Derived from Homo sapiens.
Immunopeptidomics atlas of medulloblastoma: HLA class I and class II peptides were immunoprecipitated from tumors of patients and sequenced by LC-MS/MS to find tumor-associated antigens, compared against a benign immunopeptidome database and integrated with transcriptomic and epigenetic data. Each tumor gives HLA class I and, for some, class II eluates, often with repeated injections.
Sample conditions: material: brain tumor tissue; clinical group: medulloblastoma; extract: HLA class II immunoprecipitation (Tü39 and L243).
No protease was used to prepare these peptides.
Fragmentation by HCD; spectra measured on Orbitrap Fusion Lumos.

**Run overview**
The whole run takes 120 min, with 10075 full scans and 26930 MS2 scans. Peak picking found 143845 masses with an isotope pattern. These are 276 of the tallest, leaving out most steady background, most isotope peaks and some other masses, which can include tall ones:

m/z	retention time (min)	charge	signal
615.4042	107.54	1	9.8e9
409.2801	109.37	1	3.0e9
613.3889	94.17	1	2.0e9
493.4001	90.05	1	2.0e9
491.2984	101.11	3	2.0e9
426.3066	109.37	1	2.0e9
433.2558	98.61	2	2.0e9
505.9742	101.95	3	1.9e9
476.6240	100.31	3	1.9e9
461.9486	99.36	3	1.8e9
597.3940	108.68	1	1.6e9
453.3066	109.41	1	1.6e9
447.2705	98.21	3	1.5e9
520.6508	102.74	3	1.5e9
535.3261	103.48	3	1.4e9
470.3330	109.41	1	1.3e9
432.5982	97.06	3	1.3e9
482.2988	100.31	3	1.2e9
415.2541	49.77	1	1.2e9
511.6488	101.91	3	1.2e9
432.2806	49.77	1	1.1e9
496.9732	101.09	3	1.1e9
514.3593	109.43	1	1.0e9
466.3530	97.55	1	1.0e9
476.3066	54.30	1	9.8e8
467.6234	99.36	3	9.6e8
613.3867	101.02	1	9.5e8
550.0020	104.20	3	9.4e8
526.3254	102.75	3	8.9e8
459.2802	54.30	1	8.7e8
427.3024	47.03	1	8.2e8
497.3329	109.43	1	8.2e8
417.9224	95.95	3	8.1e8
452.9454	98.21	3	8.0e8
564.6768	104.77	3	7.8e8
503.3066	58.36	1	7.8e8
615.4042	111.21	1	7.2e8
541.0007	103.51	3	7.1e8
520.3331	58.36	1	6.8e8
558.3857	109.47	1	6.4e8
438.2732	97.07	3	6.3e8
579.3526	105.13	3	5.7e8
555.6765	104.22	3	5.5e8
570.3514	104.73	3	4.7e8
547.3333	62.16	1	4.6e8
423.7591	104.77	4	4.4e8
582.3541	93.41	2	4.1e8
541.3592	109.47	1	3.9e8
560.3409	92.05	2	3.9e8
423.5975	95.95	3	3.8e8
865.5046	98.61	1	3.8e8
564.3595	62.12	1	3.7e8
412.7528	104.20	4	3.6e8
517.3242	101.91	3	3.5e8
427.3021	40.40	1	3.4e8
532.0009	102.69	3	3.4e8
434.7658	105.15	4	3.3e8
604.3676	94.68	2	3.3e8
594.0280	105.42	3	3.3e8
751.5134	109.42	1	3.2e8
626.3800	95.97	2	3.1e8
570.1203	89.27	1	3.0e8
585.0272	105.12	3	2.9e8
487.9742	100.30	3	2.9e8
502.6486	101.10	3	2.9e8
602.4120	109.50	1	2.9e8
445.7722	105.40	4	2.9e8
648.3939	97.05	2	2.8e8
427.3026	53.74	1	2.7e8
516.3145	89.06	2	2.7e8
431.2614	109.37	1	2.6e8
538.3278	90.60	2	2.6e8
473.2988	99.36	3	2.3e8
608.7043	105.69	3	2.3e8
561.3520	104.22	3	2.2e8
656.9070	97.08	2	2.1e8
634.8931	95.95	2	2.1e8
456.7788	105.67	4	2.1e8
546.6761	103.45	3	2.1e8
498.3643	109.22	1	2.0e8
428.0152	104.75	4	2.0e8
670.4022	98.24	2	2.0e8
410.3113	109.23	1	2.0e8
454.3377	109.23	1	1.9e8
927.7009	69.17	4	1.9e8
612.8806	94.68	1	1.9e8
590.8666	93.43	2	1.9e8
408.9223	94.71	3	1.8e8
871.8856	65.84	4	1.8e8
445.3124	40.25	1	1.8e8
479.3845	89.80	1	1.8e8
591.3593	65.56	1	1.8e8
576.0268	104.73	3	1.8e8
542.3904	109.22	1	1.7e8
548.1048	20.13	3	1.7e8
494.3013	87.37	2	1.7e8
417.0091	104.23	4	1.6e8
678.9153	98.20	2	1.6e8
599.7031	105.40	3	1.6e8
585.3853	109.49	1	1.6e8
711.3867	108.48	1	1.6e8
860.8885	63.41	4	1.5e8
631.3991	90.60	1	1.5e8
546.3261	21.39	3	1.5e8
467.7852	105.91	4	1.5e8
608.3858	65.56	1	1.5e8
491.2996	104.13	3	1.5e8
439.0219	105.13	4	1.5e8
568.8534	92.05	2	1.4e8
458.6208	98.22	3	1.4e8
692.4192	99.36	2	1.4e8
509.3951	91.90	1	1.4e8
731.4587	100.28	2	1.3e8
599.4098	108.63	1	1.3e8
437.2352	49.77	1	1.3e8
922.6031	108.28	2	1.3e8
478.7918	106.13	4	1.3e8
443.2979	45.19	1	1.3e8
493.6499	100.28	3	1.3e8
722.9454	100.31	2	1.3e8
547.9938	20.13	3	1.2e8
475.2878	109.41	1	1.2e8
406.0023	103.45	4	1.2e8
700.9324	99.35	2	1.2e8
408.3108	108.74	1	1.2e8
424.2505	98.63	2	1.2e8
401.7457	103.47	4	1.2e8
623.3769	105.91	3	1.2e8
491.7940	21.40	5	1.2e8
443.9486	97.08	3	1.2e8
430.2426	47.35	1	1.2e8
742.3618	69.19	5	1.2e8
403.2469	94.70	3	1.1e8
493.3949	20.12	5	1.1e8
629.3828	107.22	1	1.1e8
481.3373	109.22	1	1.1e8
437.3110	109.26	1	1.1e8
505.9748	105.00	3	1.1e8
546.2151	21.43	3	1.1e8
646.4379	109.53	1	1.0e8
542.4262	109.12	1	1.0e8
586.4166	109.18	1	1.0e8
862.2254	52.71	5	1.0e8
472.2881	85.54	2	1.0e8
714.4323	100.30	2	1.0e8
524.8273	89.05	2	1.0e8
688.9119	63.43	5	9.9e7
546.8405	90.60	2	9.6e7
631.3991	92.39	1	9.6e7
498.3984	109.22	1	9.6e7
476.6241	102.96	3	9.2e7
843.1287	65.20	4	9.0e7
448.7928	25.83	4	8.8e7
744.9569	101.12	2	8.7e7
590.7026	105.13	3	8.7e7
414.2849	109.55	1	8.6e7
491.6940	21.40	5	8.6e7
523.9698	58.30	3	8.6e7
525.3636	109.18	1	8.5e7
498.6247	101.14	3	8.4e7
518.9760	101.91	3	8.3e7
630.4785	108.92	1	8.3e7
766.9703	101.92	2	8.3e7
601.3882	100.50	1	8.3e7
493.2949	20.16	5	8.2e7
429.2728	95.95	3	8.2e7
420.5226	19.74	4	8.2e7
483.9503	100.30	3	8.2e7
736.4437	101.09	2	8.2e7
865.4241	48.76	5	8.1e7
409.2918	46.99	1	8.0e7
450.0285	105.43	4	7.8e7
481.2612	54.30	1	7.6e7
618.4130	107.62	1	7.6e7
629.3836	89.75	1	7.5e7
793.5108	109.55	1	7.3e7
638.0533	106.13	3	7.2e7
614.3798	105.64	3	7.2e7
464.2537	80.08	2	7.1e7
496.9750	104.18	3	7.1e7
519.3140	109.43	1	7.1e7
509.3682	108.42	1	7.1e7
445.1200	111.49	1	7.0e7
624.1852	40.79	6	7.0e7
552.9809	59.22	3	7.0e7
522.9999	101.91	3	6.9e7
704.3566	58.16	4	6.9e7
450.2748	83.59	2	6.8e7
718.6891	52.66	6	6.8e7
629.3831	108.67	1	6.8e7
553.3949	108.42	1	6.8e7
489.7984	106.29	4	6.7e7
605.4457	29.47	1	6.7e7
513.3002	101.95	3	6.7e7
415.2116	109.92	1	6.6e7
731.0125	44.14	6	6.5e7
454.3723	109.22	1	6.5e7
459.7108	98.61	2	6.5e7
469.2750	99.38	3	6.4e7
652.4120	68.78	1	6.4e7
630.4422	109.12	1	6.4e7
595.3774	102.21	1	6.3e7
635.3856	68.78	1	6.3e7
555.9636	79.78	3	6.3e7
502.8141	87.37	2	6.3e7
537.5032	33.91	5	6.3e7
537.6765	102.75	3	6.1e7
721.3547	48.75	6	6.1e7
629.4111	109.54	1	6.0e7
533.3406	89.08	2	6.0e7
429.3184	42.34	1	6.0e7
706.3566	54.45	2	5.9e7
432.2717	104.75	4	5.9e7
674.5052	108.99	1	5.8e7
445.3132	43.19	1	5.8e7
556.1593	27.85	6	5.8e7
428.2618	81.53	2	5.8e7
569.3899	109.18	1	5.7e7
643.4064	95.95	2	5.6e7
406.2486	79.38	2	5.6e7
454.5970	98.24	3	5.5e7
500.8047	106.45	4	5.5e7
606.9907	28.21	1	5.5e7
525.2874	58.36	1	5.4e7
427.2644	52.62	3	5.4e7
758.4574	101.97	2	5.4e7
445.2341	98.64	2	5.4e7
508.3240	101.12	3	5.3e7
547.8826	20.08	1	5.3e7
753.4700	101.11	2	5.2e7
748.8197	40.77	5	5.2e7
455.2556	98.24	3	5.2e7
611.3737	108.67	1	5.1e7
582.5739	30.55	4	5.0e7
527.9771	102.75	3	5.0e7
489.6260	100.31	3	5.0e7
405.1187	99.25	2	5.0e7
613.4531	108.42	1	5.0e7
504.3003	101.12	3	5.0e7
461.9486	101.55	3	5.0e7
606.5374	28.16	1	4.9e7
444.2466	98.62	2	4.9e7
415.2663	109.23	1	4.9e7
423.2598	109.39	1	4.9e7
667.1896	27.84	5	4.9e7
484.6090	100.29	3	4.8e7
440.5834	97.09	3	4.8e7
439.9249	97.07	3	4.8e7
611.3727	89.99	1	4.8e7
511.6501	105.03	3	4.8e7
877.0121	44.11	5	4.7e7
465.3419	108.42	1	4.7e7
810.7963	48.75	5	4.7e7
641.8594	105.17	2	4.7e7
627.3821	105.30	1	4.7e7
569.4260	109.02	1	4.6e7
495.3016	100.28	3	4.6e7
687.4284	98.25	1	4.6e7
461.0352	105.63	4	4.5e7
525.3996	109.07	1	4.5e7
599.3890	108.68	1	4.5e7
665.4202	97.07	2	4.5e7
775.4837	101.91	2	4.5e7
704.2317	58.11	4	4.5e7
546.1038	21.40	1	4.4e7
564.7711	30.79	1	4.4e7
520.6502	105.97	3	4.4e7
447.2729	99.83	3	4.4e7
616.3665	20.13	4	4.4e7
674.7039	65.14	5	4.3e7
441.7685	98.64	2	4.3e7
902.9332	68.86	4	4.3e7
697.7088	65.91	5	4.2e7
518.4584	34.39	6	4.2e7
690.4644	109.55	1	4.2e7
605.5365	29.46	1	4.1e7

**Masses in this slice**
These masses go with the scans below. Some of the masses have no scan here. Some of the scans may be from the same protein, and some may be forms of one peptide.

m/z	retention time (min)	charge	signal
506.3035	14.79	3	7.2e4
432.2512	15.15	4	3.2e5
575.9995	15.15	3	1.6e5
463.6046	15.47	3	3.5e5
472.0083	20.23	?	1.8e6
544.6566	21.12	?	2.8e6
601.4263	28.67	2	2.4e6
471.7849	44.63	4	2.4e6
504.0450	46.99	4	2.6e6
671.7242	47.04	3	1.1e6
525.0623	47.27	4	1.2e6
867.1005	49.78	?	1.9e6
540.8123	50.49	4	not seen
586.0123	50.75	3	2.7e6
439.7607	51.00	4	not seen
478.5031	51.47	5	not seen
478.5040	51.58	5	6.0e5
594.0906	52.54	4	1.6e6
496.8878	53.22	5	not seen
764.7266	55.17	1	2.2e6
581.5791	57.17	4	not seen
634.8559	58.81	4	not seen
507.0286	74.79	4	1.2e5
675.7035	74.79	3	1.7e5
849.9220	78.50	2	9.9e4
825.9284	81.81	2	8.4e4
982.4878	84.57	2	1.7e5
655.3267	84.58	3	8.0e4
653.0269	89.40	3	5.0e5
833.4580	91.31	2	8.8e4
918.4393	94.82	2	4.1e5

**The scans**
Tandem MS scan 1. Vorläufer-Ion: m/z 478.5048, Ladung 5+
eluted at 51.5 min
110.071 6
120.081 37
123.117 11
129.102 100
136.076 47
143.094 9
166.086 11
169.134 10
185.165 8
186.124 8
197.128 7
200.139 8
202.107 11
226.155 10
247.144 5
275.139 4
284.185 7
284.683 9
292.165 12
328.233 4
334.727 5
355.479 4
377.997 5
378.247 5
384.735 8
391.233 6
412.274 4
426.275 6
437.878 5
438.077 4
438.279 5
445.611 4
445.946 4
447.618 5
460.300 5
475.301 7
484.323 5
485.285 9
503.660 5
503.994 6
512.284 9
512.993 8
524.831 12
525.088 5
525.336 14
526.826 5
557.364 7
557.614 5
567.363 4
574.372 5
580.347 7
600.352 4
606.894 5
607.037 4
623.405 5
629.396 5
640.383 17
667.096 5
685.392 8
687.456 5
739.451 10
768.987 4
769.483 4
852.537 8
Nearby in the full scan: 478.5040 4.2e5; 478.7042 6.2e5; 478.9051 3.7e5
What each peak is:
120.081 → F immonium
136.076 → Y immonium
166.086 → y1
275.139 → b2-NH3
292.165 → b2
328.233 → int KAK
391.233 → b3
447.618 → b12^3+
475.301 → int KAKF
512.284 → y4
512.993 → b14^3+
524.831 → y9^2+
525.336 → y9^2+ iso1
567.363 → y15^3+
580.347 → y10-NH3^2+
606.894 → b11^2+
640.383 → y5
739.451 → y6
768.987 → b14^2+
769.483 → b14^2+ iso1
852.537 → y7
Peptide: YKVLGKGKLPKQPVIVKAKFF (prob. 0.99)
Source protein: Large ribosomal subunit protein uL15 (RPL27A, P46776)

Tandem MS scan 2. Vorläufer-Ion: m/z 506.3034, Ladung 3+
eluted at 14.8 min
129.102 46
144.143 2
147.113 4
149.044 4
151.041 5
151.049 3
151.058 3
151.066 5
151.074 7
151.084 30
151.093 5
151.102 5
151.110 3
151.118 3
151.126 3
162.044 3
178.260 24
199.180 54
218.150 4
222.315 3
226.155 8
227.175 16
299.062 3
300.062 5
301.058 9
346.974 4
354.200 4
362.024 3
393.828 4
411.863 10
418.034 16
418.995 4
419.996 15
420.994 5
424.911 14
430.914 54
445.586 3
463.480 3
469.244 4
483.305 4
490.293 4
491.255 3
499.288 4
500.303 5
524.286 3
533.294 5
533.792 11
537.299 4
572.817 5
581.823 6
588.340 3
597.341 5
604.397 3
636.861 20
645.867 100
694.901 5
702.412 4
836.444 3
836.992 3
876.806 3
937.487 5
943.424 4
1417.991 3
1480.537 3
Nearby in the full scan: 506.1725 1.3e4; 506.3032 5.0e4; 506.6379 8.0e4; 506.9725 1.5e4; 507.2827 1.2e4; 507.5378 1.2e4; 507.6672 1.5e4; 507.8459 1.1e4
What each peak is:
129.102 → y1-H2O
147.113 → y1
199.180 → a2
218.150 → y2
227.175 → b2
354.200 → y6^2+
430.914 → y11^3+
469.244 → y8^2+
483.305 → y4
500.303 → precursor-H2O^3+
524.286 → y9-H2O^2+
533.294 → y9^2+
588.340 → y10-H2O^2+
597.341 → y10^2+
636.861 → y11-H2O^2+
645.867 → y11^2+
702.412 → y12^2+
836.444 → y7
937.487 → y8
Peptide: LLPKKTESHHKAK (prob. 0.99)
Source protein: Histone H2A type 1-B/E (H2AC4, P04908) (or a close relative)

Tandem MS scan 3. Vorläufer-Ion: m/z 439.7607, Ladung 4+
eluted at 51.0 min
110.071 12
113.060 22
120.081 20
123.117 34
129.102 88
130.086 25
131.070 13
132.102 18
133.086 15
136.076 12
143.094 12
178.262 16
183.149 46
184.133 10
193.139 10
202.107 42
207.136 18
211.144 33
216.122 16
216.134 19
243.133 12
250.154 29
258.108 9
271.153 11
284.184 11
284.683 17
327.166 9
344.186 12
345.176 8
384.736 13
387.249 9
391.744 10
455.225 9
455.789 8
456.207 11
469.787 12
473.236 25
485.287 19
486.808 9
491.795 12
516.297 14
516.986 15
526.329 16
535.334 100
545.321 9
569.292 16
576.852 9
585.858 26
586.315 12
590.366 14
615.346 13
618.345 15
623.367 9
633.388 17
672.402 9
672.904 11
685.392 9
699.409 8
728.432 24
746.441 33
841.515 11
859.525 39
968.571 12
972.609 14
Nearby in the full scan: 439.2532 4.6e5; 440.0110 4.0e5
What each peak is:
132.102 → y1
216.134 → b2
243.133 → y2-H2O
327.166 → b3-H2O
344.186 → b6^2+
345.176 → b3
455.225 → b4-H2O
456.207 → b4-NH3
473.236 → b4
486.808 → y9^2+
526.329 → y10-H2O^2+
535.334 → y10^2+
569.292 → b5-NH3
576.852 → y11-H2O^2+
585.858 → y11^2+
586.315 → b5
618.345 → y6
728.432 → y7-H2O
746.441 → y7
841.515 → y8-H2O
859.525 → y8
972.609 → y9
Peptide: SKEQLTPLIKKAGTEL (prob. 0.99)
Source protein: Apolipoprotein A-II (APOA2, P02652)

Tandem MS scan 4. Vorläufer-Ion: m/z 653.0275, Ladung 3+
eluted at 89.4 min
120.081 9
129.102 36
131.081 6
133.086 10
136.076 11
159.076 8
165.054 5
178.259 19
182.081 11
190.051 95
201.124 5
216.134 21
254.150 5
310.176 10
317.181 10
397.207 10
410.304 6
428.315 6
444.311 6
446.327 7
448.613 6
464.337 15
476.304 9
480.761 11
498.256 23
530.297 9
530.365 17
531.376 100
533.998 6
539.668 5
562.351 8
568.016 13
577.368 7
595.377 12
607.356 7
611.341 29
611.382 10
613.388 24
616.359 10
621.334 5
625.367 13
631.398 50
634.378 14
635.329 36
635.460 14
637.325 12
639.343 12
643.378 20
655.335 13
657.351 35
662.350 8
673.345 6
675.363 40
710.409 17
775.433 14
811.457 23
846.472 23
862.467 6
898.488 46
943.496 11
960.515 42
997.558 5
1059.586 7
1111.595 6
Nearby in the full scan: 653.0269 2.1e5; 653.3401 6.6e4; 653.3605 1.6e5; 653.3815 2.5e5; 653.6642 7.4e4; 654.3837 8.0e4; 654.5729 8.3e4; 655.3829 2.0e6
What each peak is:
120.081 → F immonium
131.081 → a2
136.076 → Y immonium
159.076 → b2
182.081 → y1
254.150 → b3-H2O
310.176 → y2
317.181 → int TSK
397.207 → y3
480.761 → b9^2+
498.256 → y4
530.297 → b10^2+
611.341 → y5
662.350 → b6
710.409 → y6
775.433 → b7
811.457 → y7
846.472 → b8
898.488 → y8
943.496 → b9-NH3
960.515 → b9
997.558 → y9
1059.586 → b10
1111.595 → y10
Peptide: ASLDKFLANVSTVLTSKY (prob. 0.99)
Source protein: Hemoglobin subunit alpha (HBA, P01966, Bos taurus) (or a close relative), a common contaminant

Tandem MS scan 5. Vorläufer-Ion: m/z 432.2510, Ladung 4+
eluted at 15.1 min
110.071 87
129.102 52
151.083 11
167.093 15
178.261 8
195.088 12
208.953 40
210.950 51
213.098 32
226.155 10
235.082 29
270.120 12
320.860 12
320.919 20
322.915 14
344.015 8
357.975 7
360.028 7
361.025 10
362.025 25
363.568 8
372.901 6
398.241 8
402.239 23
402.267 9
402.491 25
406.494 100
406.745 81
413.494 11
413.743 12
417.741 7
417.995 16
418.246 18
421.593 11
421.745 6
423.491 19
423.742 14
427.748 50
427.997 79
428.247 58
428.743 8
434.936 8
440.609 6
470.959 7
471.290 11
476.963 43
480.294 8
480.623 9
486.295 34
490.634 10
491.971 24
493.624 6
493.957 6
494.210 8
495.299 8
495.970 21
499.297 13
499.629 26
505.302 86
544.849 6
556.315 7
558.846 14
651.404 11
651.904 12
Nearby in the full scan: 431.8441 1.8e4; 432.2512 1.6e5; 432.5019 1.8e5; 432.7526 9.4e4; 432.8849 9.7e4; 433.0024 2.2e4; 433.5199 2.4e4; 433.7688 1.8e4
What each peak is:
110.071 → H immonium
195.088 → y2-H2O
213.098 → y2
270.120 → y3
427.748 → precursor-H2O^4+
427.997 → precursor-NH3^4+
428.247 → precursor-NH3^4+ iso1
440.609 → b11^3+
486.295 → b12^3+
494.210 → y5
505.302 → b13^3+
558.846 → b9-NH3^2+
651.404 → b11-H2O^2+
651.904 → b11-H2O^2+ iso1
Peptide: RKTRKLRGHVSHGHG (prob. 0.90)
Source protein: Large ribosomal subunit protein uL15 (RPL27A, P46776)

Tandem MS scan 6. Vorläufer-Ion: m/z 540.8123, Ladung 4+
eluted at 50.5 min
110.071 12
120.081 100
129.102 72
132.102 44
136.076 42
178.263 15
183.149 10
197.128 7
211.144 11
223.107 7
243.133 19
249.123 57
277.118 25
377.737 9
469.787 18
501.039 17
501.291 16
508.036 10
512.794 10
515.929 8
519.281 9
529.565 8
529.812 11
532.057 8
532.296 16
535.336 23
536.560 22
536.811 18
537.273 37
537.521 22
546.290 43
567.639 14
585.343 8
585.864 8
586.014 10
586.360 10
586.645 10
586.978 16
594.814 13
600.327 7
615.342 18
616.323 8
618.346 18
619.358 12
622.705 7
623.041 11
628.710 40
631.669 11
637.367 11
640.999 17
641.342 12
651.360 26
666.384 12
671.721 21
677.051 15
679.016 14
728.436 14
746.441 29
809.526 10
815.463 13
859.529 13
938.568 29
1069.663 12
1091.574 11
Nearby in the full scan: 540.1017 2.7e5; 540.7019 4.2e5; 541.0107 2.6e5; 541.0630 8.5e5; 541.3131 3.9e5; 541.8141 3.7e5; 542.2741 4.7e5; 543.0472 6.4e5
Compared with scan 3, the neutral mass is about 404.21 Da heavier. Shared peaks include scan 3's y1, y6, y7, y8, y10^2+ and y11^2+. Shifted by that mass, divided by the ion's charge: scan 3's b6^2+ to 546.290 (b9^2+ here).
What each peak is:
120.081 → F immonium
132.102 → y1
183.149 → int PL-CO
211.144 → int PL
243.133 → y2-H2O
249.123 → a2
277.118 → b2
535.336 → y10^2+
536.560 → precursor-NH3^4+
536.811 → precursor-NH3^4+ iso1
546.290 → b9^2+
585.864 → y11^2+
586.014 → y16^3+
594.814 → b10^2+
618.346 → y6
628.710 → y17^3+
651.360 → b11^2+
671.721 → y18^3+
677.051 → b18^3+
728.436 → y7-H2O
746.441 → y7
859.529 → y8
1069.663 → y10
1091.574 → b9
Peptide: FEKSKEQLTPLIKKAGTEL (prob. 0.99)
Source protein: Apolipoprotein A-II (APOA2, P02652)

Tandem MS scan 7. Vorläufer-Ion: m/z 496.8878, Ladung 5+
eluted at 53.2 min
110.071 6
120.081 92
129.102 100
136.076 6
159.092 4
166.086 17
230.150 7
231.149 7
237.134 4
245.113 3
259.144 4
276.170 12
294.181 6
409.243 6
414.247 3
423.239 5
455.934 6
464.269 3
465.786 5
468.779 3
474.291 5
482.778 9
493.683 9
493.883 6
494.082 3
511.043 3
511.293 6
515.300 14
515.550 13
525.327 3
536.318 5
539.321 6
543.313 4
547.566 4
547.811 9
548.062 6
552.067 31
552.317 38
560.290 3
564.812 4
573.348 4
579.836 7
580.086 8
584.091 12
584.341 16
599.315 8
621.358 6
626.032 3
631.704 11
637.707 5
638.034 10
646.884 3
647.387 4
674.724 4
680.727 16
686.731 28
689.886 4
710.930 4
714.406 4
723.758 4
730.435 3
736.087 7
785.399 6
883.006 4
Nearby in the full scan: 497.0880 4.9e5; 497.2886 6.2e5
What each peak is:
110.071 → H immonium
120.081 → F immonium
159.092 → W immonium
166.086 → y1
259.144 → b2-NH3
276.170 → b2
294.181 → y2
423.239 → b3
543.313 → b9-NH3^2+
560.290 → b5-NH3
564.812 → y9^2+
599.315 → y5
621.358 → y10^2+
686.731 → y17^3+
689.886 → y11^2+
785.399 → y6
Peptide: FKFPGRQKIHISKKWGFTKF (prob. 0.90)
Source protein: Ribosomal protein uL16-like (RPL10L, Q96L21) (or a close relative)

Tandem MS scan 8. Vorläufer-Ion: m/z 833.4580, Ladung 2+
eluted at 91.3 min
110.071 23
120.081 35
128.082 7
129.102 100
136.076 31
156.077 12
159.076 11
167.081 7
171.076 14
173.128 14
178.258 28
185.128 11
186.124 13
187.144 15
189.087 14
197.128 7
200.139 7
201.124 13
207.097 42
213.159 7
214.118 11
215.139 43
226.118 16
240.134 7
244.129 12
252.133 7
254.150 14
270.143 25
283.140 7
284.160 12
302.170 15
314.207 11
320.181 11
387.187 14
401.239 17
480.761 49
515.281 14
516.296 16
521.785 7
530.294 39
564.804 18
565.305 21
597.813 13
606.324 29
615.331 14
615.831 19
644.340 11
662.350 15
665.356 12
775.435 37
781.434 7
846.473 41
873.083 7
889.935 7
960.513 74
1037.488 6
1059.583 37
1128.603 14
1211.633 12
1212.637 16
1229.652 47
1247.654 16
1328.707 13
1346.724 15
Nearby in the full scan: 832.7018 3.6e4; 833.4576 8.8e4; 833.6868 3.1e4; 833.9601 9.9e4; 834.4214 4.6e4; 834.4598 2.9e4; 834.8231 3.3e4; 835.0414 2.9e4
Relative to scan 4, the neutral mass is about 291.16 Da lighter. Recurring here: scan 4's b2, b6, b7, b8, b9, b9^2+, b10 and b10^2+. Moved by the same mass: scan 4's y4 to 207.097 (y2 here), y5 to 320.181 (y3 here).
What each peak is:
120.081 → F immonium
159.076 → b2
173.128 → int SL-CO
185.128 → int LA
186.124 → int NV-CO
187.144 → int LT-CO
189.087 → y2-H2O
197.128 → int LT-H2O
201.124 → int SL
207.097 → y2
213.159 → int VL
214.118 → int NV
215.139 → int LT
244.129 → int DK
254.150 → b3-H2O
302.170 → y3-H2O
314.207 → int TVL
320.181 → y3
387.187 → b4
401.239 → y4-H2O
480.761 → b9^2+
515.281 → b5
521.785 → b10-NH3^2+
530.294 → b10^2+
564.804 → b11-H2O^2+
565.305 → b11-H2O^2+ iso1
615.331 → b12-H2O^2+
615.831 → b12-H2O^2+ iso1
644.340 → b6-H2O
662.350 → b6
665.356 → b13-NH3^2+
775.435 → b7
846.473 → b8
960.513 → b9
1059.583 → b10
1128.603 → b11-H2O
1229.652 → b12-H2O
1247.654 → b12
1346.724 → b13
Peptide: ASLDKFLANVSTVLTS (prob. 0.99)
Source protein: Hemoglobin subunit alpha (HBA, P01966, Bos taurus) (or a close relative), a common contaminant

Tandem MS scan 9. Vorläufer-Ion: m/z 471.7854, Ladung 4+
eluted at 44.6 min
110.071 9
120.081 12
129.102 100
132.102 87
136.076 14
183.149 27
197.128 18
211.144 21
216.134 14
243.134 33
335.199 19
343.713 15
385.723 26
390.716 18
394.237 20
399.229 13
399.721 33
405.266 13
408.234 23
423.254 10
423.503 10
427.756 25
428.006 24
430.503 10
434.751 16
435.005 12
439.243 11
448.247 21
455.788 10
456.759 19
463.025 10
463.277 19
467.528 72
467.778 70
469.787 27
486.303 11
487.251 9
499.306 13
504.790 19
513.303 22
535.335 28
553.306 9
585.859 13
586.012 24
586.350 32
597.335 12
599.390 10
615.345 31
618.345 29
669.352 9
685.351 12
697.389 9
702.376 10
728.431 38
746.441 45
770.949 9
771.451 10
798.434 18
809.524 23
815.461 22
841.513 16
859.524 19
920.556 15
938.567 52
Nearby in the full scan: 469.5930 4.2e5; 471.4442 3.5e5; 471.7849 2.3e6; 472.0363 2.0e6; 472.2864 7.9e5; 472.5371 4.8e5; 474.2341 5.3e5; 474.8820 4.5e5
Compared with scan 3, the neutral mass is about 128.10 Da heavier. Shared peaks include scan 3's y1, y6, y7, y8, y10^2+ and y11^2+. Shifted by that mass, divided by the ion's charge: that scan's b6^2+ to 408.234 (b7^2+ here).
What each peak is:
132.102 → y1
183.149 → int PL-CO
211.144 → int PL
216.134 → b2
243.134 → y2-H2O
399.229 → b7-H2O^2+
399.721 → b7-NH3^2+
408.234 → b7^2+
448.247 → b8-NH3^2+
456.759 → b8^2+
467.528 → precursor-NH3^4+
467.778 → precursor-NH3^4+ iso1
504.790 → b9-NH3^2+
513.303 → b9^2+
535.335 → y10^2+
585.859 → y11^2+
586.012 → y16^3+
586.350 → y16^3+ iso1
618.345 → y6
697.389 → b6-NH3
728.431 → y7-H2O
746.441 → y7
770.949 → y14^2+
771.451 → y14^2+ iso1
798.434 → b7-NH3
815.461 → b7
841.513 → y8-H2O
859.524 → y8
Peptide: KSKEQLTPLIKKAGTEL (prob. 0.99)
Source protein: Apolipoprotein A-II (APOA2, P02652)

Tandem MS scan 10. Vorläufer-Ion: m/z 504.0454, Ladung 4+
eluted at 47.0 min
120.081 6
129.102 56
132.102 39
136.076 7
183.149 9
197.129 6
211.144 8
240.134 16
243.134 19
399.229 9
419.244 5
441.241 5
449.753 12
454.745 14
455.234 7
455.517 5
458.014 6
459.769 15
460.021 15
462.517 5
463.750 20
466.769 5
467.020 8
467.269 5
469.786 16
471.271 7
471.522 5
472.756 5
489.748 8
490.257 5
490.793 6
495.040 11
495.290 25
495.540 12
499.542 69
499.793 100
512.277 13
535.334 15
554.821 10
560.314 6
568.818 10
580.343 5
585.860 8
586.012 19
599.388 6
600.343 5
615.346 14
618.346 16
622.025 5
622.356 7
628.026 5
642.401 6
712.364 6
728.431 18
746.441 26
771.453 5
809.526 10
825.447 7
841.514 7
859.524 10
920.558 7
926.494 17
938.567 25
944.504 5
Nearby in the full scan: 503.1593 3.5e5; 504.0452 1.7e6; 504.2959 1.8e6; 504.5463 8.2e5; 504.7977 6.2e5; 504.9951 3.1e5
Against scan 9, this peptide measures about 129.04 Da heavier. Recurring here: scan 9's y1, y6, y7, y8, y10^2+, y11^2+ and y16^3+. Moved by the same mass, divided by the ion's charge: that scan's b7 to 944.504 (b8 here), b7^2+ to 472.756 (b8^2+ here).
What each peak is:
132.102 → y1
183.149 → int PL-CO
211.144 → int PL
240.134 → b2-H2O
243.134 → y2-H2O
463.750 → b8-H2O^2+
472.756 → b8^2+
499.542 → precursor-H2O^4+
499.793 → precursor-NH3^4+
512.277 → b9-H2O^2+
535.334 → y10^2+
568.818 → b10-H2O^2+
585.860 → y11^2+
586.012 → y16^3+
618.346 → y6
628.026 → b17^3+
642.401 → y12^2+
712.364 → b6-H2O
728.431 → y7-H2O
746.441 → y7
825.447 → b7-H2O
841.514 → y8-H2O
859.524 → y8
926.494 → b8-H2O
944.504 → b8
Peptide: EKSKEQLTPLIKKAGTEL (prob. 0.99)
Source protein: Apolipoprotein A-II (APOA2, P02652)

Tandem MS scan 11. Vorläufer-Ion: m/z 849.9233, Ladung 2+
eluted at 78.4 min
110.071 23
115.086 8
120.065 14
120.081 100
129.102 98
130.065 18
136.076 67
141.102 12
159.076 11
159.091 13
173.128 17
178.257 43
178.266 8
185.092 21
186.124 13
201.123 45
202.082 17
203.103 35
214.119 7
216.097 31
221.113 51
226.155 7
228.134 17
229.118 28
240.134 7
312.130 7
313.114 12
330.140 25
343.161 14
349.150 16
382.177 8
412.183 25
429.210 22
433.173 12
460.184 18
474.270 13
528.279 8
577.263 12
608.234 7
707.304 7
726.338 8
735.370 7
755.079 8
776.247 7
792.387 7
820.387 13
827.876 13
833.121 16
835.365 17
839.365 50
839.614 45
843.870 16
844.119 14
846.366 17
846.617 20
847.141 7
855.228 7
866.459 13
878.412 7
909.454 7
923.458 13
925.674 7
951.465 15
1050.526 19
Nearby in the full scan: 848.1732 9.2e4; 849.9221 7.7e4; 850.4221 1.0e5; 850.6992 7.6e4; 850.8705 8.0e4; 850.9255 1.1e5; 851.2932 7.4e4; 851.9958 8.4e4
What each peak is:
120.065 → y1
120.081 → F immonium
201.123 → a2
203.103 → y2-H2O
221.113 → y2
229.118 → b2
312.130 → int NSQ-H2O
330.140 → int NSQ
343.161 → b3
349.150 → int NSF
382.177 → int SFF
412.183 → b4-H2O
429.210 → int VNSQ
474.270 → int FLNV
577.263 → b5
707.304 → b6-NH3
820.387 → b7-NH3
923.458 → a8
951.465 → b8
1050.526 → b9
Peptide: VENSFFLNVNSQVTT (prob. 0.99)
Source protein: Palmitoyl-protein thioesterase 1 (PPT1, P50897)

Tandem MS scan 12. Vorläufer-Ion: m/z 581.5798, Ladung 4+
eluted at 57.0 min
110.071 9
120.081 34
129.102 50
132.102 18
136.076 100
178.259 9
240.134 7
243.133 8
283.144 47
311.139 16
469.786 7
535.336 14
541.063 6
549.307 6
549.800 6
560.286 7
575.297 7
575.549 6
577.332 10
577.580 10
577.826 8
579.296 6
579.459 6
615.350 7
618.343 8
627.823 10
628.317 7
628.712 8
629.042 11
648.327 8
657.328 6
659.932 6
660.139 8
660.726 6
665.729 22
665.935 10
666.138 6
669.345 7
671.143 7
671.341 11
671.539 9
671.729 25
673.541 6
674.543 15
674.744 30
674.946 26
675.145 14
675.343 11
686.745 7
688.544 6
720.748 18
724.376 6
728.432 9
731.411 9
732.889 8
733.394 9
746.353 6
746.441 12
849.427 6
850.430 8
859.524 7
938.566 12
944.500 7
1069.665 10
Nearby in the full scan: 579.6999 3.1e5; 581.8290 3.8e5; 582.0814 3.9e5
Against scan 6, this peptide measures about 163.07 Da heavier. The peaks in common include that scan's y1, y6, y7, y8, y10, y10^2+, y17^3+ and y18^3+. Moved by the same mass, divided by the ion's charge: that scan's b9^2+ to 627.823 (b10^2+ here), b11^2+ to 732.889 (b12^2+ here), b18^3+ to 731.411 (b19^3+ here).
What each peak is:
120.081 → F immonium
132.102 → y1
136.076 → Y immonium
243.133 → y2-H2O
283.144 → a2
311.139 → b2
535.336 → y10^2+
618.343 → y6
627.823 → b10^2+
628.712 → y17^3+
629.042 → y17^3+ iso1
671.729 → y18^3+
720.748 → y19^3+
724.376 → b12-NH3^2+
728.432 → y7-H2O
731.411 → b19^3+
732.889 → b12^2+
733.394 → b12^2+ iso1
746.441 → y7
859.524 → y8
1069.665 → y10
Peptide: YFEKSKEQLTPLIKKAGTEL (prob. 0.90)
Source protein: Apolipoprotein A-II (APOA2, P02652)

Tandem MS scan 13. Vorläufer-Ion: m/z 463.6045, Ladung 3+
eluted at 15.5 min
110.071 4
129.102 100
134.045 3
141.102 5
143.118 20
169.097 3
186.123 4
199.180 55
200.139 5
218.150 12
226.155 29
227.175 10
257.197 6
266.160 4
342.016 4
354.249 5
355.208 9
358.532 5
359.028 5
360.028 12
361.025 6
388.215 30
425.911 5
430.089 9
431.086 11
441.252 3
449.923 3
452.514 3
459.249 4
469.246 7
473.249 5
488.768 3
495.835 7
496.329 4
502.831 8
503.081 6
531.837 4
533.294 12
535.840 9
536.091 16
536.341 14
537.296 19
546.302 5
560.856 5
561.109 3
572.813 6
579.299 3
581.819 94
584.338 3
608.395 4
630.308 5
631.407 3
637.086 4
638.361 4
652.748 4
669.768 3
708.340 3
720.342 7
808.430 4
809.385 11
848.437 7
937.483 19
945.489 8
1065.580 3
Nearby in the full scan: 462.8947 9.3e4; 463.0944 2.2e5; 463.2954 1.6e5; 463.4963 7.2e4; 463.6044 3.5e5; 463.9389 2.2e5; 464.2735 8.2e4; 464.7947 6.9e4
Relative to scan 2, the neutral mass is about 128.10 Da lighter. The peaks in common include scan 2's b2. Shifted by that mass, divided by the ion's charge: that scan's y4 to 355.208 (y3 here), y7 to 708.340 (y6 here), y8 to 809.385 (y7 here), y9^2+ to 469.246 (y8^2+ here), y10^2+ to 533.294 (y9^2+ here).
What each peak is:
110.071 → H immonium
199.180 → a2
200.139 → y2-H2O
218.150 → y2
227.175 → b2
354.249 → int PKK
355.208 → y3
388.215 → y10^3+
425.911 → y11^3+
469.246 → y8^2+
533.294 → y9^2+
572.813 → y10-H2O^2+
579.299 → y5
581.819 → y10^2+
584.338 → int PKKTE
638.361 → y11^2+
708.340 → y6
809.385 → y7
937.483 → y8
1065.580 → y9
Peptide: LLPKKTESHHKA (prob. 0.99)
Source protein: Histone H2A type 1-B/E (H2AC4, P04908) (or a close relative)

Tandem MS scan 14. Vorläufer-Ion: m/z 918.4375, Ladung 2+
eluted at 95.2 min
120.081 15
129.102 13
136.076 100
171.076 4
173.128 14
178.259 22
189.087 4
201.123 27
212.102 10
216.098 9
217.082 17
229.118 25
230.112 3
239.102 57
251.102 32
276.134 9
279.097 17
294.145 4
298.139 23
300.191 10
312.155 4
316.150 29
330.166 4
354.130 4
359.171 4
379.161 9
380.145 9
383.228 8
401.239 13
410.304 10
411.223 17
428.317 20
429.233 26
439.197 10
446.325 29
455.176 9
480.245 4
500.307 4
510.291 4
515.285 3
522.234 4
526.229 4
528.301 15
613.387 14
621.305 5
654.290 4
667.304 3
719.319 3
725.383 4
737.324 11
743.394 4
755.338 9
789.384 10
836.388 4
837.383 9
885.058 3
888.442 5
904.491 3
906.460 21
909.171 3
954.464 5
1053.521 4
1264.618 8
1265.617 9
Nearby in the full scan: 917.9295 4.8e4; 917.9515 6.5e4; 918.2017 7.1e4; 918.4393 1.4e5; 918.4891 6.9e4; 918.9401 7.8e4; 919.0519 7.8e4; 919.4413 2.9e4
What each peak is:
120.081 → F immonium
136.076 → Y immonium
189.087 → int ES-CO
201.123 → a2
212.102 → int QT-H2O
216.098 → int SQ
217.082 → int ES
229.118 → b2
230.112 → int QT
239.102 → y2
251.102 → int DY-CO
276.134 → int FQ
279.097 → int DY
298.139 → b3-H2O
300.191 → int SLV
312.155 → int ESL-H2O
316.150 → b3
330.166 → int ESL
354.130 → y3
379.161 → int SQY
380.145 → int TDY
401.239 → a4
411.223 → b4-H2O
429.233 → b4
439.197 → int QYF
455.176 → y4
500.307 → a5
510.291 → b5-H2O
526.229 → int SQYF
528.301 → b5
725.383 → b7-H2O
743.394 → b7
888.442 → b8-H2O
906.460 → b8
1053.521 → b9
1264.618 → b11-H2O
1265.617 → b11-H2O iso1
Peptide: VESLVSQYFQTVTDYG (prob. 0.99)
Source protein: Apolipoprotein A-II (APOA2, P02652)

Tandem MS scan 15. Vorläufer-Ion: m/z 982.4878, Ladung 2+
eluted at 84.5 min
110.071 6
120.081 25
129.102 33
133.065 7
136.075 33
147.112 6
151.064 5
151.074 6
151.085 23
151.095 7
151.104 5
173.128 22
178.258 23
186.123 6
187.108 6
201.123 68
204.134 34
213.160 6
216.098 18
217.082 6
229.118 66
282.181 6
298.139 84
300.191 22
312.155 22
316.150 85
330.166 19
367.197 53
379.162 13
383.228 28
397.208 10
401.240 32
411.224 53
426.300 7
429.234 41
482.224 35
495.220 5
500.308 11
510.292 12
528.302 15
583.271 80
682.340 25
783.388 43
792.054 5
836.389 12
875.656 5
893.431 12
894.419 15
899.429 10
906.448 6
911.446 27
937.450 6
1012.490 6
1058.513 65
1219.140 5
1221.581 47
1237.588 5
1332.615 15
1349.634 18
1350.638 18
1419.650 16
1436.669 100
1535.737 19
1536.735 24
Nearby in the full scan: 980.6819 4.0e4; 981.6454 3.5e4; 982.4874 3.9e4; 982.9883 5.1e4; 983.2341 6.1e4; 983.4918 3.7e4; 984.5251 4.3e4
Against scan 14, the neutral mass is about 128.10 Da heavier. Shared peaks include that scan's b2, b3, b4, b5 and b8. Shifted by that mass: scan 14's y2 to 367.197 (y3 here), y3 to 482.224 (y4 here), y4 to 583.271 (y5 here).
What each peak is:
120.081 → F immonium
129.102 → y1-H2O
136.075 → Y immonium
147.112 → y1
186.123 → y2-H2O
187.108 → y2-NH3
201.123 → a2
204.134 → y2
213.160 → int LV
216.098 → int SQ
217.082 → int ES
229.118 → b2
282.181 → int SLV-H2O
298.139 → b3-H2O
300.191 → int SLV
312.155 → int ESL-H2O
316.150 → b3
330.166 → int ESL
367.197 → y3
379.162 → int SQY
401.240 → a4
411.224 → b4-H2O
429.234 → b4
482.224 → y4
500.308 → a5
510.292 → b5-H2O
528.302 → b5
583.271 → y5
682.340 → y6
783.388 → y7
893.431 → y8-H2O
894.419 → y8-NH3
906.448 → b8
911.446 → y8
1058.513 → y9
1221.581 → y10
1332.615 → y11-NH3
1349.634 → y11
1350.638 → y11 iso1
1419.650 → y12-NH3
1436.669 → y12
1535.737 → y13
1536.735 → y13 iso1
Peptide: VESLVSQYFQTVTDYGK (prob. 0.99)
Source protein: Apolipoprotein A-II (APOA2, P02652)

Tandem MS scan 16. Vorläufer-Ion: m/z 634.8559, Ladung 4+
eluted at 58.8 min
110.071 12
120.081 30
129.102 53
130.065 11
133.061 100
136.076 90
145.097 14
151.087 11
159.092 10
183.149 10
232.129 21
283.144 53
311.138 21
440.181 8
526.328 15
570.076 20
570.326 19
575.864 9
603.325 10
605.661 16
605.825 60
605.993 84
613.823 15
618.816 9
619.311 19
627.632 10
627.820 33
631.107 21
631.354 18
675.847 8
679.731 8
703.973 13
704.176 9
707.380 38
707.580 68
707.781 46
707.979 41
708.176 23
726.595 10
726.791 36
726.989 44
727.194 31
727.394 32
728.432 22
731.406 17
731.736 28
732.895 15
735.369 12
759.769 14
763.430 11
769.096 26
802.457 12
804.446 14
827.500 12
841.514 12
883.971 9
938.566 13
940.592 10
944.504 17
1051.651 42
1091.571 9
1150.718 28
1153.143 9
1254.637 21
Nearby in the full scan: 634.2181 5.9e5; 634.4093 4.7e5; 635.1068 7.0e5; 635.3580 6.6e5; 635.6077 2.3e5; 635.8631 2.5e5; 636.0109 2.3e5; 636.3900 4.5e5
Relative to scan 12, this peptide measures about 213.10 Da heavier. Shared peaks include scan 12's b2, b10^2+, b12^2+ and b19^3+.
What each peak is:
120.081 → F immonium
133.061 → y1
136.076 → Y immonium
232.129 → y2
283.144 → a2
311.138 → b2
440.181 → b3
618.816 → b10-H2O^2+
619.311 → b10-NH3^2+
627.820 → b10^2+
731.406 → b19^3+
731.736 → b19^3+ iso1
732.895 → b12^2+
769.096 → b20^3+
1153.143 → b20^2+
1254.637 → b10
Peptide: YFEKSKEQLTPLIKKAGTELVN (prob. 0.90)
Source protein: Apolipoprotein A-II (APOA2, P02652)

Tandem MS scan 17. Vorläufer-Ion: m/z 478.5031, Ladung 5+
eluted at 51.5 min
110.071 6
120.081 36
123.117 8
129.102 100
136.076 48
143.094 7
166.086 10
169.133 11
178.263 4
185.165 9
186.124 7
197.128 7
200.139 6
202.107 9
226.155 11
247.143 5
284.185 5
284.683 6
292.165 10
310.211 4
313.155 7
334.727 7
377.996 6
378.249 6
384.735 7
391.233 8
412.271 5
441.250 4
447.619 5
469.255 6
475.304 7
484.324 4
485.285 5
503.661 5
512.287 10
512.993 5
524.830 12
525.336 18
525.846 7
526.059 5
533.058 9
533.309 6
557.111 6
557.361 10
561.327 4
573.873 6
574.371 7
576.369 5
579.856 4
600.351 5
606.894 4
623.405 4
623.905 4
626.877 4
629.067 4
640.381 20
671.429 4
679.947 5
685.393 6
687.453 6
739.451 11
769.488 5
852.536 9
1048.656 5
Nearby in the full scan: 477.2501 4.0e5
Same precursor as scan 1 and at about the same time. Shared peaks include that scan's b12^3+, b14^3+, y1, y4, y5, y6, y7 and y9^2+.
What each peak is:
120.081 → F immonium
136.076 → Y immonium
166.086 → y1
292.165 → b2
310.211 → int PVI
313.155 → y2
391.233 → b3
441.250 → y3
447.619 → b12^3+
475.304 → int KAKF
512.287 → y4
512.993 → b14^3+
524.830 → y9^2+
606.894 → b11^2+
629.067 → y17^3+
640.381 → y5
671.429 → b6-H2O
739.451 → y6
852.536 → y7
1048.656 → y9
Peptide: YKVLGKGKLPKQPVIVKAKFF (prob. 0.99)
Source protein: Large ribosomal subunit protein uL15 (RPL27A, P46776)

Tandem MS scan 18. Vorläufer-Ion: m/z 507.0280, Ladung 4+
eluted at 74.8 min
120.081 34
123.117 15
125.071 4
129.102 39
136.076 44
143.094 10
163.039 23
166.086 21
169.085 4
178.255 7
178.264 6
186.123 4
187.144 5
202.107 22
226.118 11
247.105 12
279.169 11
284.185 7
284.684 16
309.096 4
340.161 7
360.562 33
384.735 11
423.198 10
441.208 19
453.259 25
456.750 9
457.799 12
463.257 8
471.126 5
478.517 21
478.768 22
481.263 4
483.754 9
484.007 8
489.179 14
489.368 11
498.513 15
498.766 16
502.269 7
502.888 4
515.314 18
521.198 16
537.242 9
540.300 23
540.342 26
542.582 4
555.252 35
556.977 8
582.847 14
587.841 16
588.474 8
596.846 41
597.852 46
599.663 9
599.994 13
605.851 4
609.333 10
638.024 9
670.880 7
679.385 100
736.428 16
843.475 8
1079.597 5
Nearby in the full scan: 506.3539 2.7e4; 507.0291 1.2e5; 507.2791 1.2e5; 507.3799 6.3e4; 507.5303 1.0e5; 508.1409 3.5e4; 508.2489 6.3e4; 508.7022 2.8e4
What each peak is:
120.081 → F immonium
136.076 → Y immonium
166.086 → y1
186.123 → int GK
226.118 → int PQ
279.169 → y2
340.161 → b3
360.562 → y9^3+
441.208 → int PQNT
453.259 → y11^3+
478.517 → y16^4+
478.768 → y16^4+ iso1
537.242 → b5-H2O
540.342 → y9^2+
555.252 → b5
597.852 → y10^2+
679.385 → y11^2+
843.475 → y14^2+
Peptide: NPQNTIYDAKRFIGKIF (prob. 0.90)
Source protein: Heat shock 70 kDa protein 13 (HSPA13, P48723)

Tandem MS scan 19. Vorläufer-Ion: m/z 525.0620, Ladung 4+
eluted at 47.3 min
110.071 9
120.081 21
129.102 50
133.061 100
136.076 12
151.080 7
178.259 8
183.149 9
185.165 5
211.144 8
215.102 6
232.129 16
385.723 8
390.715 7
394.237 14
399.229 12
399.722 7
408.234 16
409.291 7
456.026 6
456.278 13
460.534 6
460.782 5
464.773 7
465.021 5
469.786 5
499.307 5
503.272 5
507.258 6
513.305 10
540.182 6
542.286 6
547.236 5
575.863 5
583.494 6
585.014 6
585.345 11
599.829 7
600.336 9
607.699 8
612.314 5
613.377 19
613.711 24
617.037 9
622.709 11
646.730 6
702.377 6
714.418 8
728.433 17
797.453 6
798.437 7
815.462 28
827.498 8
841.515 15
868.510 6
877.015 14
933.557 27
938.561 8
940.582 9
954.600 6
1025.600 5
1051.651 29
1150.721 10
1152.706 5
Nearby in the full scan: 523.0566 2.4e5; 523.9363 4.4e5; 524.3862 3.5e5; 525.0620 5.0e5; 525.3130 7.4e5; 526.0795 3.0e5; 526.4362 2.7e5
Compared with scan 9, the neutral mass is about 213.11 Da heavier. The peaks in common include scan 9's b7, b7^2+ and b9^2+.
What each peak is:
133.061 → y1
215.102 → y2-NH3
232.129 → y2
399.229 → b7-H2O^2+
399.722 → b7-NH3^2+
408.234 → b7^2+
513.305 → b9^2+
585.014 → b16^3+
585.345 → y16^3+
622.709 → b17^3+
714.418 → b6
797.453 → b7-H2O
798.437 → b7-NH3
815.462 → b7
868.510 → b16-NH3^2+
877.015 → b16^2+
933.557 → b17^2+
1025.600 → b9
Peptide: KSKEQLTPLIKKAGTELVN (prob. 0.90)
Source protein: Apolipoprotein A-II (APOA2, P02652)

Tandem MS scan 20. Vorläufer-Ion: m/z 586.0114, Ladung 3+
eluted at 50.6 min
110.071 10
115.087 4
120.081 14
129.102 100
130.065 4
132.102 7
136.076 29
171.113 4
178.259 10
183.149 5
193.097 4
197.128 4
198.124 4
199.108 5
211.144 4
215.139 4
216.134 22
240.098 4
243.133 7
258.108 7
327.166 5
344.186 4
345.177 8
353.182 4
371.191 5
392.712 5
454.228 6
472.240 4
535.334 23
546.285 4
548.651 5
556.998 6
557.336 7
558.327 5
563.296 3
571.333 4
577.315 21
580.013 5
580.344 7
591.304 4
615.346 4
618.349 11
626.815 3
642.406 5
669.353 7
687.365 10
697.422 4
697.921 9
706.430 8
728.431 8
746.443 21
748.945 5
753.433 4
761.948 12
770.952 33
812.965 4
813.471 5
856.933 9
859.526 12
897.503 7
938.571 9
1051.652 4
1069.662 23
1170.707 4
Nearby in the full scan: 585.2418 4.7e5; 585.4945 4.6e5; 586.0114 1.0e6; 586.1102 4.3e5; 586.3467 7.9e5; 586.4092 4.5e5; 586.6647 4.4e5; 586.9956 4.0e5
The same neutral mass as scan 3, at another charge and at about the same time. Shared peaks include that scan's b2, b3, b6^2+, y1, y6, y7, y8 and y10^2+.
What each peak is:
132.102 → y1
183.149 → int PL-CO
197.128 → int LT-H2O
198.124 → b2-H2O
199.108 → b2-NH3
211.144 → int PL
215.139 → int LT
216.134 → b2
240.098 → int EQ-H2O
243.133 → y2-H2O
258.108 → int EQ
327.166 → b3-H2O
344.186 → b6^2+
345.177 → b3
353.182 → int EQL-H2O
371.191 → int EQL
392.712 → b7^2+
472.240 → y5-H2O
535.334 → y10^2+
556.998 → y15^3+
557.336 → y15^3+ iso1
580.013 → precursor-H2O^3+
580.344 → precursor-NH3^3+
618.349 → y6
642.406 → y12^2+
669.353 → b6-H2O
687.365 → b6
697.422 → y13-H2O^2+
697.921 → b13^2+
706.430 → y13^2+
728.431 → y7-H2O
746.443 → y7
761.948 → y14-H2O^2+
770.952 → y14^2+
812.965 → b15^2+
813.471 → b15^2+ iso1
859.526 → y8
897.503 → b8
1051.652 → y10-H2O
1069.662 → y10
1170.707 → y11
Peptide: SKEQLTPLIKKAGTEL (prob. 0.99)
Source protein: Apolipoprotein A-II (APOA2, P02652)

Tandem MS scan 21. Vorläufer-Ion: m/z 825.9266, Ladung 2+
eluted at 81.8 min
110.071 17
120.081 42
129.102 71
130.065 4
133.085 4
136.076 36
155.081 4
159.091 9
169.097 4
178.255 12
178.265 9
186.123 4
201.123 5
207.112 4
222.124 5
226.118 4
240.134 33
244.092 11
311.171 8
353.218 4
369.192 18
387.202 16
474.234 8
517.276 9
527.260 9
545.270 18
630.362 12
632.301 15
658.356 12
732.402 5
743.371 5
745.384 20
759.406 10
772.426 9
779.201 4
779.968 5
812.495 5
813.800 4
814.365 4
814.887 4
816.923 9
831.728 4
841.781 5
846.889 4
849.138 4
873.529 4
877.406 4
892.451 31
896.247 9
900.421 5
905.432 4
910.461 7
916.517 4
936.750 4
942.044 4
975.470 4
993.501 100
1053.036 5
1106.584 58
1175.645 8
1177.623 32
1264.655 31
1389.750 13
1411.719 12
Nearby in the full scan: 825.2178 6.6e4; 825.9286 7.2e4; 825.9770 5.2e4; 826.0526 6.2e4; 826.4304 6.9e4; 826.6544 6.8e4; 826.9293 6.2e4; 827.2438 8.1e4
What each peak is:
120.081 → F immonium
222.124 → b2-H2O
240.134 → b2
244.092 → y2-H2O
369.192 → b3-H2O
387.202 → b3
474.234 → b4
517.276 → a5
527.260 → b5-H2O
545.270 → b5
630.362 → a6
632.301 → y5
658.356 → b6
745.384 → y6
759.406 → b7
816.923 → precursor-H2O^2+
892.451 → y7
993.501 → y8
1106.584 → y9
1177.623 → y10
1264.655 → y11
1389.750 → b12
1411.719 → y12
Peptide: [-17.0265]-QKFSALTFLRVDQD (prob. 0.99)
Source protein: SPARC-related modular calcium-binding protein 2 (SMOC2, Q9H3U7)

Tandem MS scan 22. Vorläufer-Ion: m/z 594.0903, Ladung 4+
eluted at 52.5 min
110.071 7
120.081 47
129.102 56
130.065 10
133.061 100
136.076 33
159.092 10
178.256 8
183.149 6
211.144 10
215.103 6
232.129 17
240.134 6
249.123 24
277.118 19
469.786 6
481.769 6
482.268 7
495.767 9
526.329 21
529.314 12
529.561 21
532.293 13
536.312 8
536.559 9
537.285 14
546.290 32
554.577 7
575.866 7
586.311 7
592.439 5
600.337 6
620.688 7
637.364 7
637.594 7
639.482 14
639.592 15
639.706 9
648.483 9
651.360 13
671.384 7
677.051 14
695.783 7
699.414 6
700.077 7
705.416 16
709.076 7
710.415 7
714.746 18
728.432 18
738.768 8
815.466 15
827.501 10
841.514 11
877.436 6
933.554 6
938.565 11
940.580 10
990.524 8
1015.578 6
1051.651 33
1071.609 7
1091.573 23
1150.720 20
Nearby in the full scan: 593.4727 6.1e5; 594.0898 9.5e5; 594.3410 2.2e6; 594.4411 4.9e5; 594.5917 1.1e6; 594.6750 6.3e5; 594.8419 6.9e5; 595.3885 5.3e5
Relative to scan 16, the neutral mass is about 163.06 Da lighter. Recurring here: that scan's y1 and y2. Moved by the same mass, divided by the ion's charge: that scan's b3 to 277.118 (b2 here), b10 to 1091.573 (b9 here), b10^2+ to 546.290 (b9^2+ here), b12^2+ to 651.360 (b11^2+ here), b19^3+ to 677.051 (b18^3+ here).
What each peak is:
120.081 → F immonium
133.061 → y1
183.149 → int PL-CO
211.144 → int PL
215.103 → y2-NH3
232.129 → y2
249.123 → a2
277.118 → b2
495.767 → b8^2+
537.285 → b9-H2O^2+
546.290 → b9^2+
651.360 → b11^2+
677.051 → b18^3+
714.746 → b19^3+
877.436 → b7
990.524 → b8
1071.609 → b19^2+
1091.573 → b9
Peptide: FEKSKEQLTPLIKKAGTELVN (prob. 0.90)
Source protein: Apolipoprotein A-II (APOA2, P02652)

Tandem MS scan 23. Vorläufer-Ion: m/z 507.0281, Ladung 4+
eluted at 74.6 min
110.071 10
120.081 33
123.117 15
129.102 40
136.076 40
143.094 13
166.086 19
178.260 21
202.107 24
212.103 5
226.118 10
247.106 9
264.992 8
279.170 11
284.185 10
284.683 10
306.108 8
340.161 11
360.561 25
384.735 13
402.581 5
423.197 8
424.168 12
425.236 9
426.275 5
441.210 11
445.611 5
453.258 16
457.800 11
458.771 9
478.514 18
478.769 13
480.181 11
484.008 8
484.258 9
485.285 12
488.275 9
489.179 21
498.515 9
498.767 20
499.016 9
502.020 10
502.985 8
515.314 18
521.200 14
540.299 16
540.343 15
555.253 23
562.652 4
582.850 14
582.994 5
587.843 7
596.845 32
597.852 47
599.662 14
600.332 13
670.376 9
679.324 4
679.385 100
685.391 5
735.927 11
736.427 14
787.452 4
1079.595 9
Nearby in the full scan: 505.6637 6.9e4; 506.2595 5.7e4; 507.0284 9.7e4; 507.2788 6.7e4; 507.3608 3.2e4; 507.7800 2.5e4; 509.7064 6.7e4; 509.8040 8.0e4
The same precursor as scan 18 and at about the same time. Recurring here: scan 18's y1, y2, y9^2+, y9^3+, y10^2+, y11^2+, y11^3+ and y16^4+.
What each peak is:
120.081 → F immonium
136.076 → Y immonium
166.086 → y1
212.103 → b2
279.170 → y2
340.161 → b3
360.561 → y9^3+
441.210 → int PQNT
453.258 → y11^3+
478.514 → y16^4+
478.769 → y16^4+ iso1
540.343 → y9^2+
555.253 → b5
562.652 → y14^3+
597.852 → y10^2+
670.376 → y11-H2O^2+
679.385 → y11^2+
735.927 → y12^2+
736.427 → y12^2+ iso1
Peptide: NPQNTIYDAKRFIGKIF (prob. 0.99)
Source protein: Heat shock 70 kDa protein 13 (HSPA13, P48723)

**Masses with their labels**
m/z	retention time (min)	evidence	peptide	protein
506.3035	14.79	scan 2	LLPKKTESHHKAK	H2AC4 (or a close relative)
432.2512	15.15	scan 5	RKTRKLRGHVSHGHG	RPL27A
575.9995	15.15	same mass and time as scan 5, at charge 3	RKTRKLRGHVSHGHG	RPL27A
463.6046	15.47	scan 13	LLPKKTESHHKA	H2AC4 (or a close relative)
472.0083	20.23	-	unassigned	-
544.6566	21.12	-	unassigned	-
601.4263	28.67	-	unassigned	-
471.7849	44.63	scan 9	KSKEQLTPLIKKAGTEL	APOA2
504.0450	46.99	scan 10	EKSKEQLTPLIKKAGTEL	APOA2
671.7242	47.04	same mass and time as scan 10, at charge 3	EKSKEQLTPLIKKAGTEL	APOA2
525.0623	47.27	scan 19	KSKEQLTPLIKKAGTELVN	APOA2
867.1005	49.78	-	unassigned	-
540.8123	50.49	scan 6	FEKSKEQLTPLIKKAGTEL	APOA2
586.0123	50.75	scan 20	SKEQLTPLIKKAGTEL	APOA2
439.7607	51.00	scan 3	SKEQLTPLIKKAGTEL	APOA2
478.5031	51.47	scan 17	YKVLGKGKLPKQPVIVKAKFF	RPL27A
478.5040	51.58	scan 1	YKVLGKGKLPKQPVIVKAKFF	RPL27A
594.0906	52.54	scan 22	FEKSKEQLTPLIKKAGTELVN	APOA2
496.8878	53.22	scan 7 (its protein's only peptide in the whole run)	FKFPGRQKIHISKKWGFTKF	RPL10L (or a close relative) (rests on one peptide)
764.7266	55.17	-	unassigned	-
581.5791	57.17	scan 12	YFEKSKEQLTPLIKKAGTEL	APOA2
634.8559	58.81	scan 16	YFEKSKEQLTPLIKKAGTELVN	APOA2
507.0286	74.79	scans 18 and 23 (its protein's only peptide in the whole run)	NPQNTIYDAKRFIGKIF	HSPA13 (rests on one peptide)
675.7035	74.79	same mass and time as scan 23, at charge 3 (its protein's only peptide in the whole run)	NPQNTIYDAKRFIGKIF	HSPA13 (rests on one peptide)
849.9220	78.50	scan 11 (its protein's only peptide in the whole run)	VENSFFLNVNSQVTT	PPT1 (rests on one peptide)
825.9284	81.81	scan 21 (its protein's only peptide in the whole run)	[-17.0265]-QKFSALTFLRVDQD	SMOC2 (rests on one peptide)
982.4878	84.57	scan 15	VESLVSQYFQTVTDYGK	APOA2
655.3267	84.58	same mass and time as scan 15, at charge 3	VESLVSQYFQTVTDYGK	APOA2
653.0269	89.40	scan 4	ASLDKFLANVSTVLTSKY	HBA of Bos taurus (or a close relative), a contaminant
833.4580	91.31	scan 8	ASLDKFLANVSTVLTS	HBA of Bos taurus (or a close relative), a contaminant
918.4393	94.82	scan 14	VESLVSQYFQTVTDYG	APOA2

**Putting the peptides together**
- Scans 1, 5 and 17: 2 peptides of Large ribosomal subunit protein uL15 (RPL27A, P46776). These scans cover residues 6-20 and 109-129 of its 148 residues.
- Scans 2 and 13: 2 peptides of Histone H2A type 1-B/E (H2AC4, P04908). These scans cover residues 116-128 of its 130 residues. Each could also come from a close relative.
- Scans 3, 6, 9, 10, 12, 14, 15, 16, 19, 20 and 22: 10 peptides of Apolipoprotein A-II (APOA2, P02652). These scans cover residues 30-46 and 64-85 of its 100 residues.
- Scans 4 and 8: 2 peptides of Hemoglobin subunit alpha (HBA, P01966, Bos taurus), a common contaminant. These scans cover residues 124-141 of its 142 residues.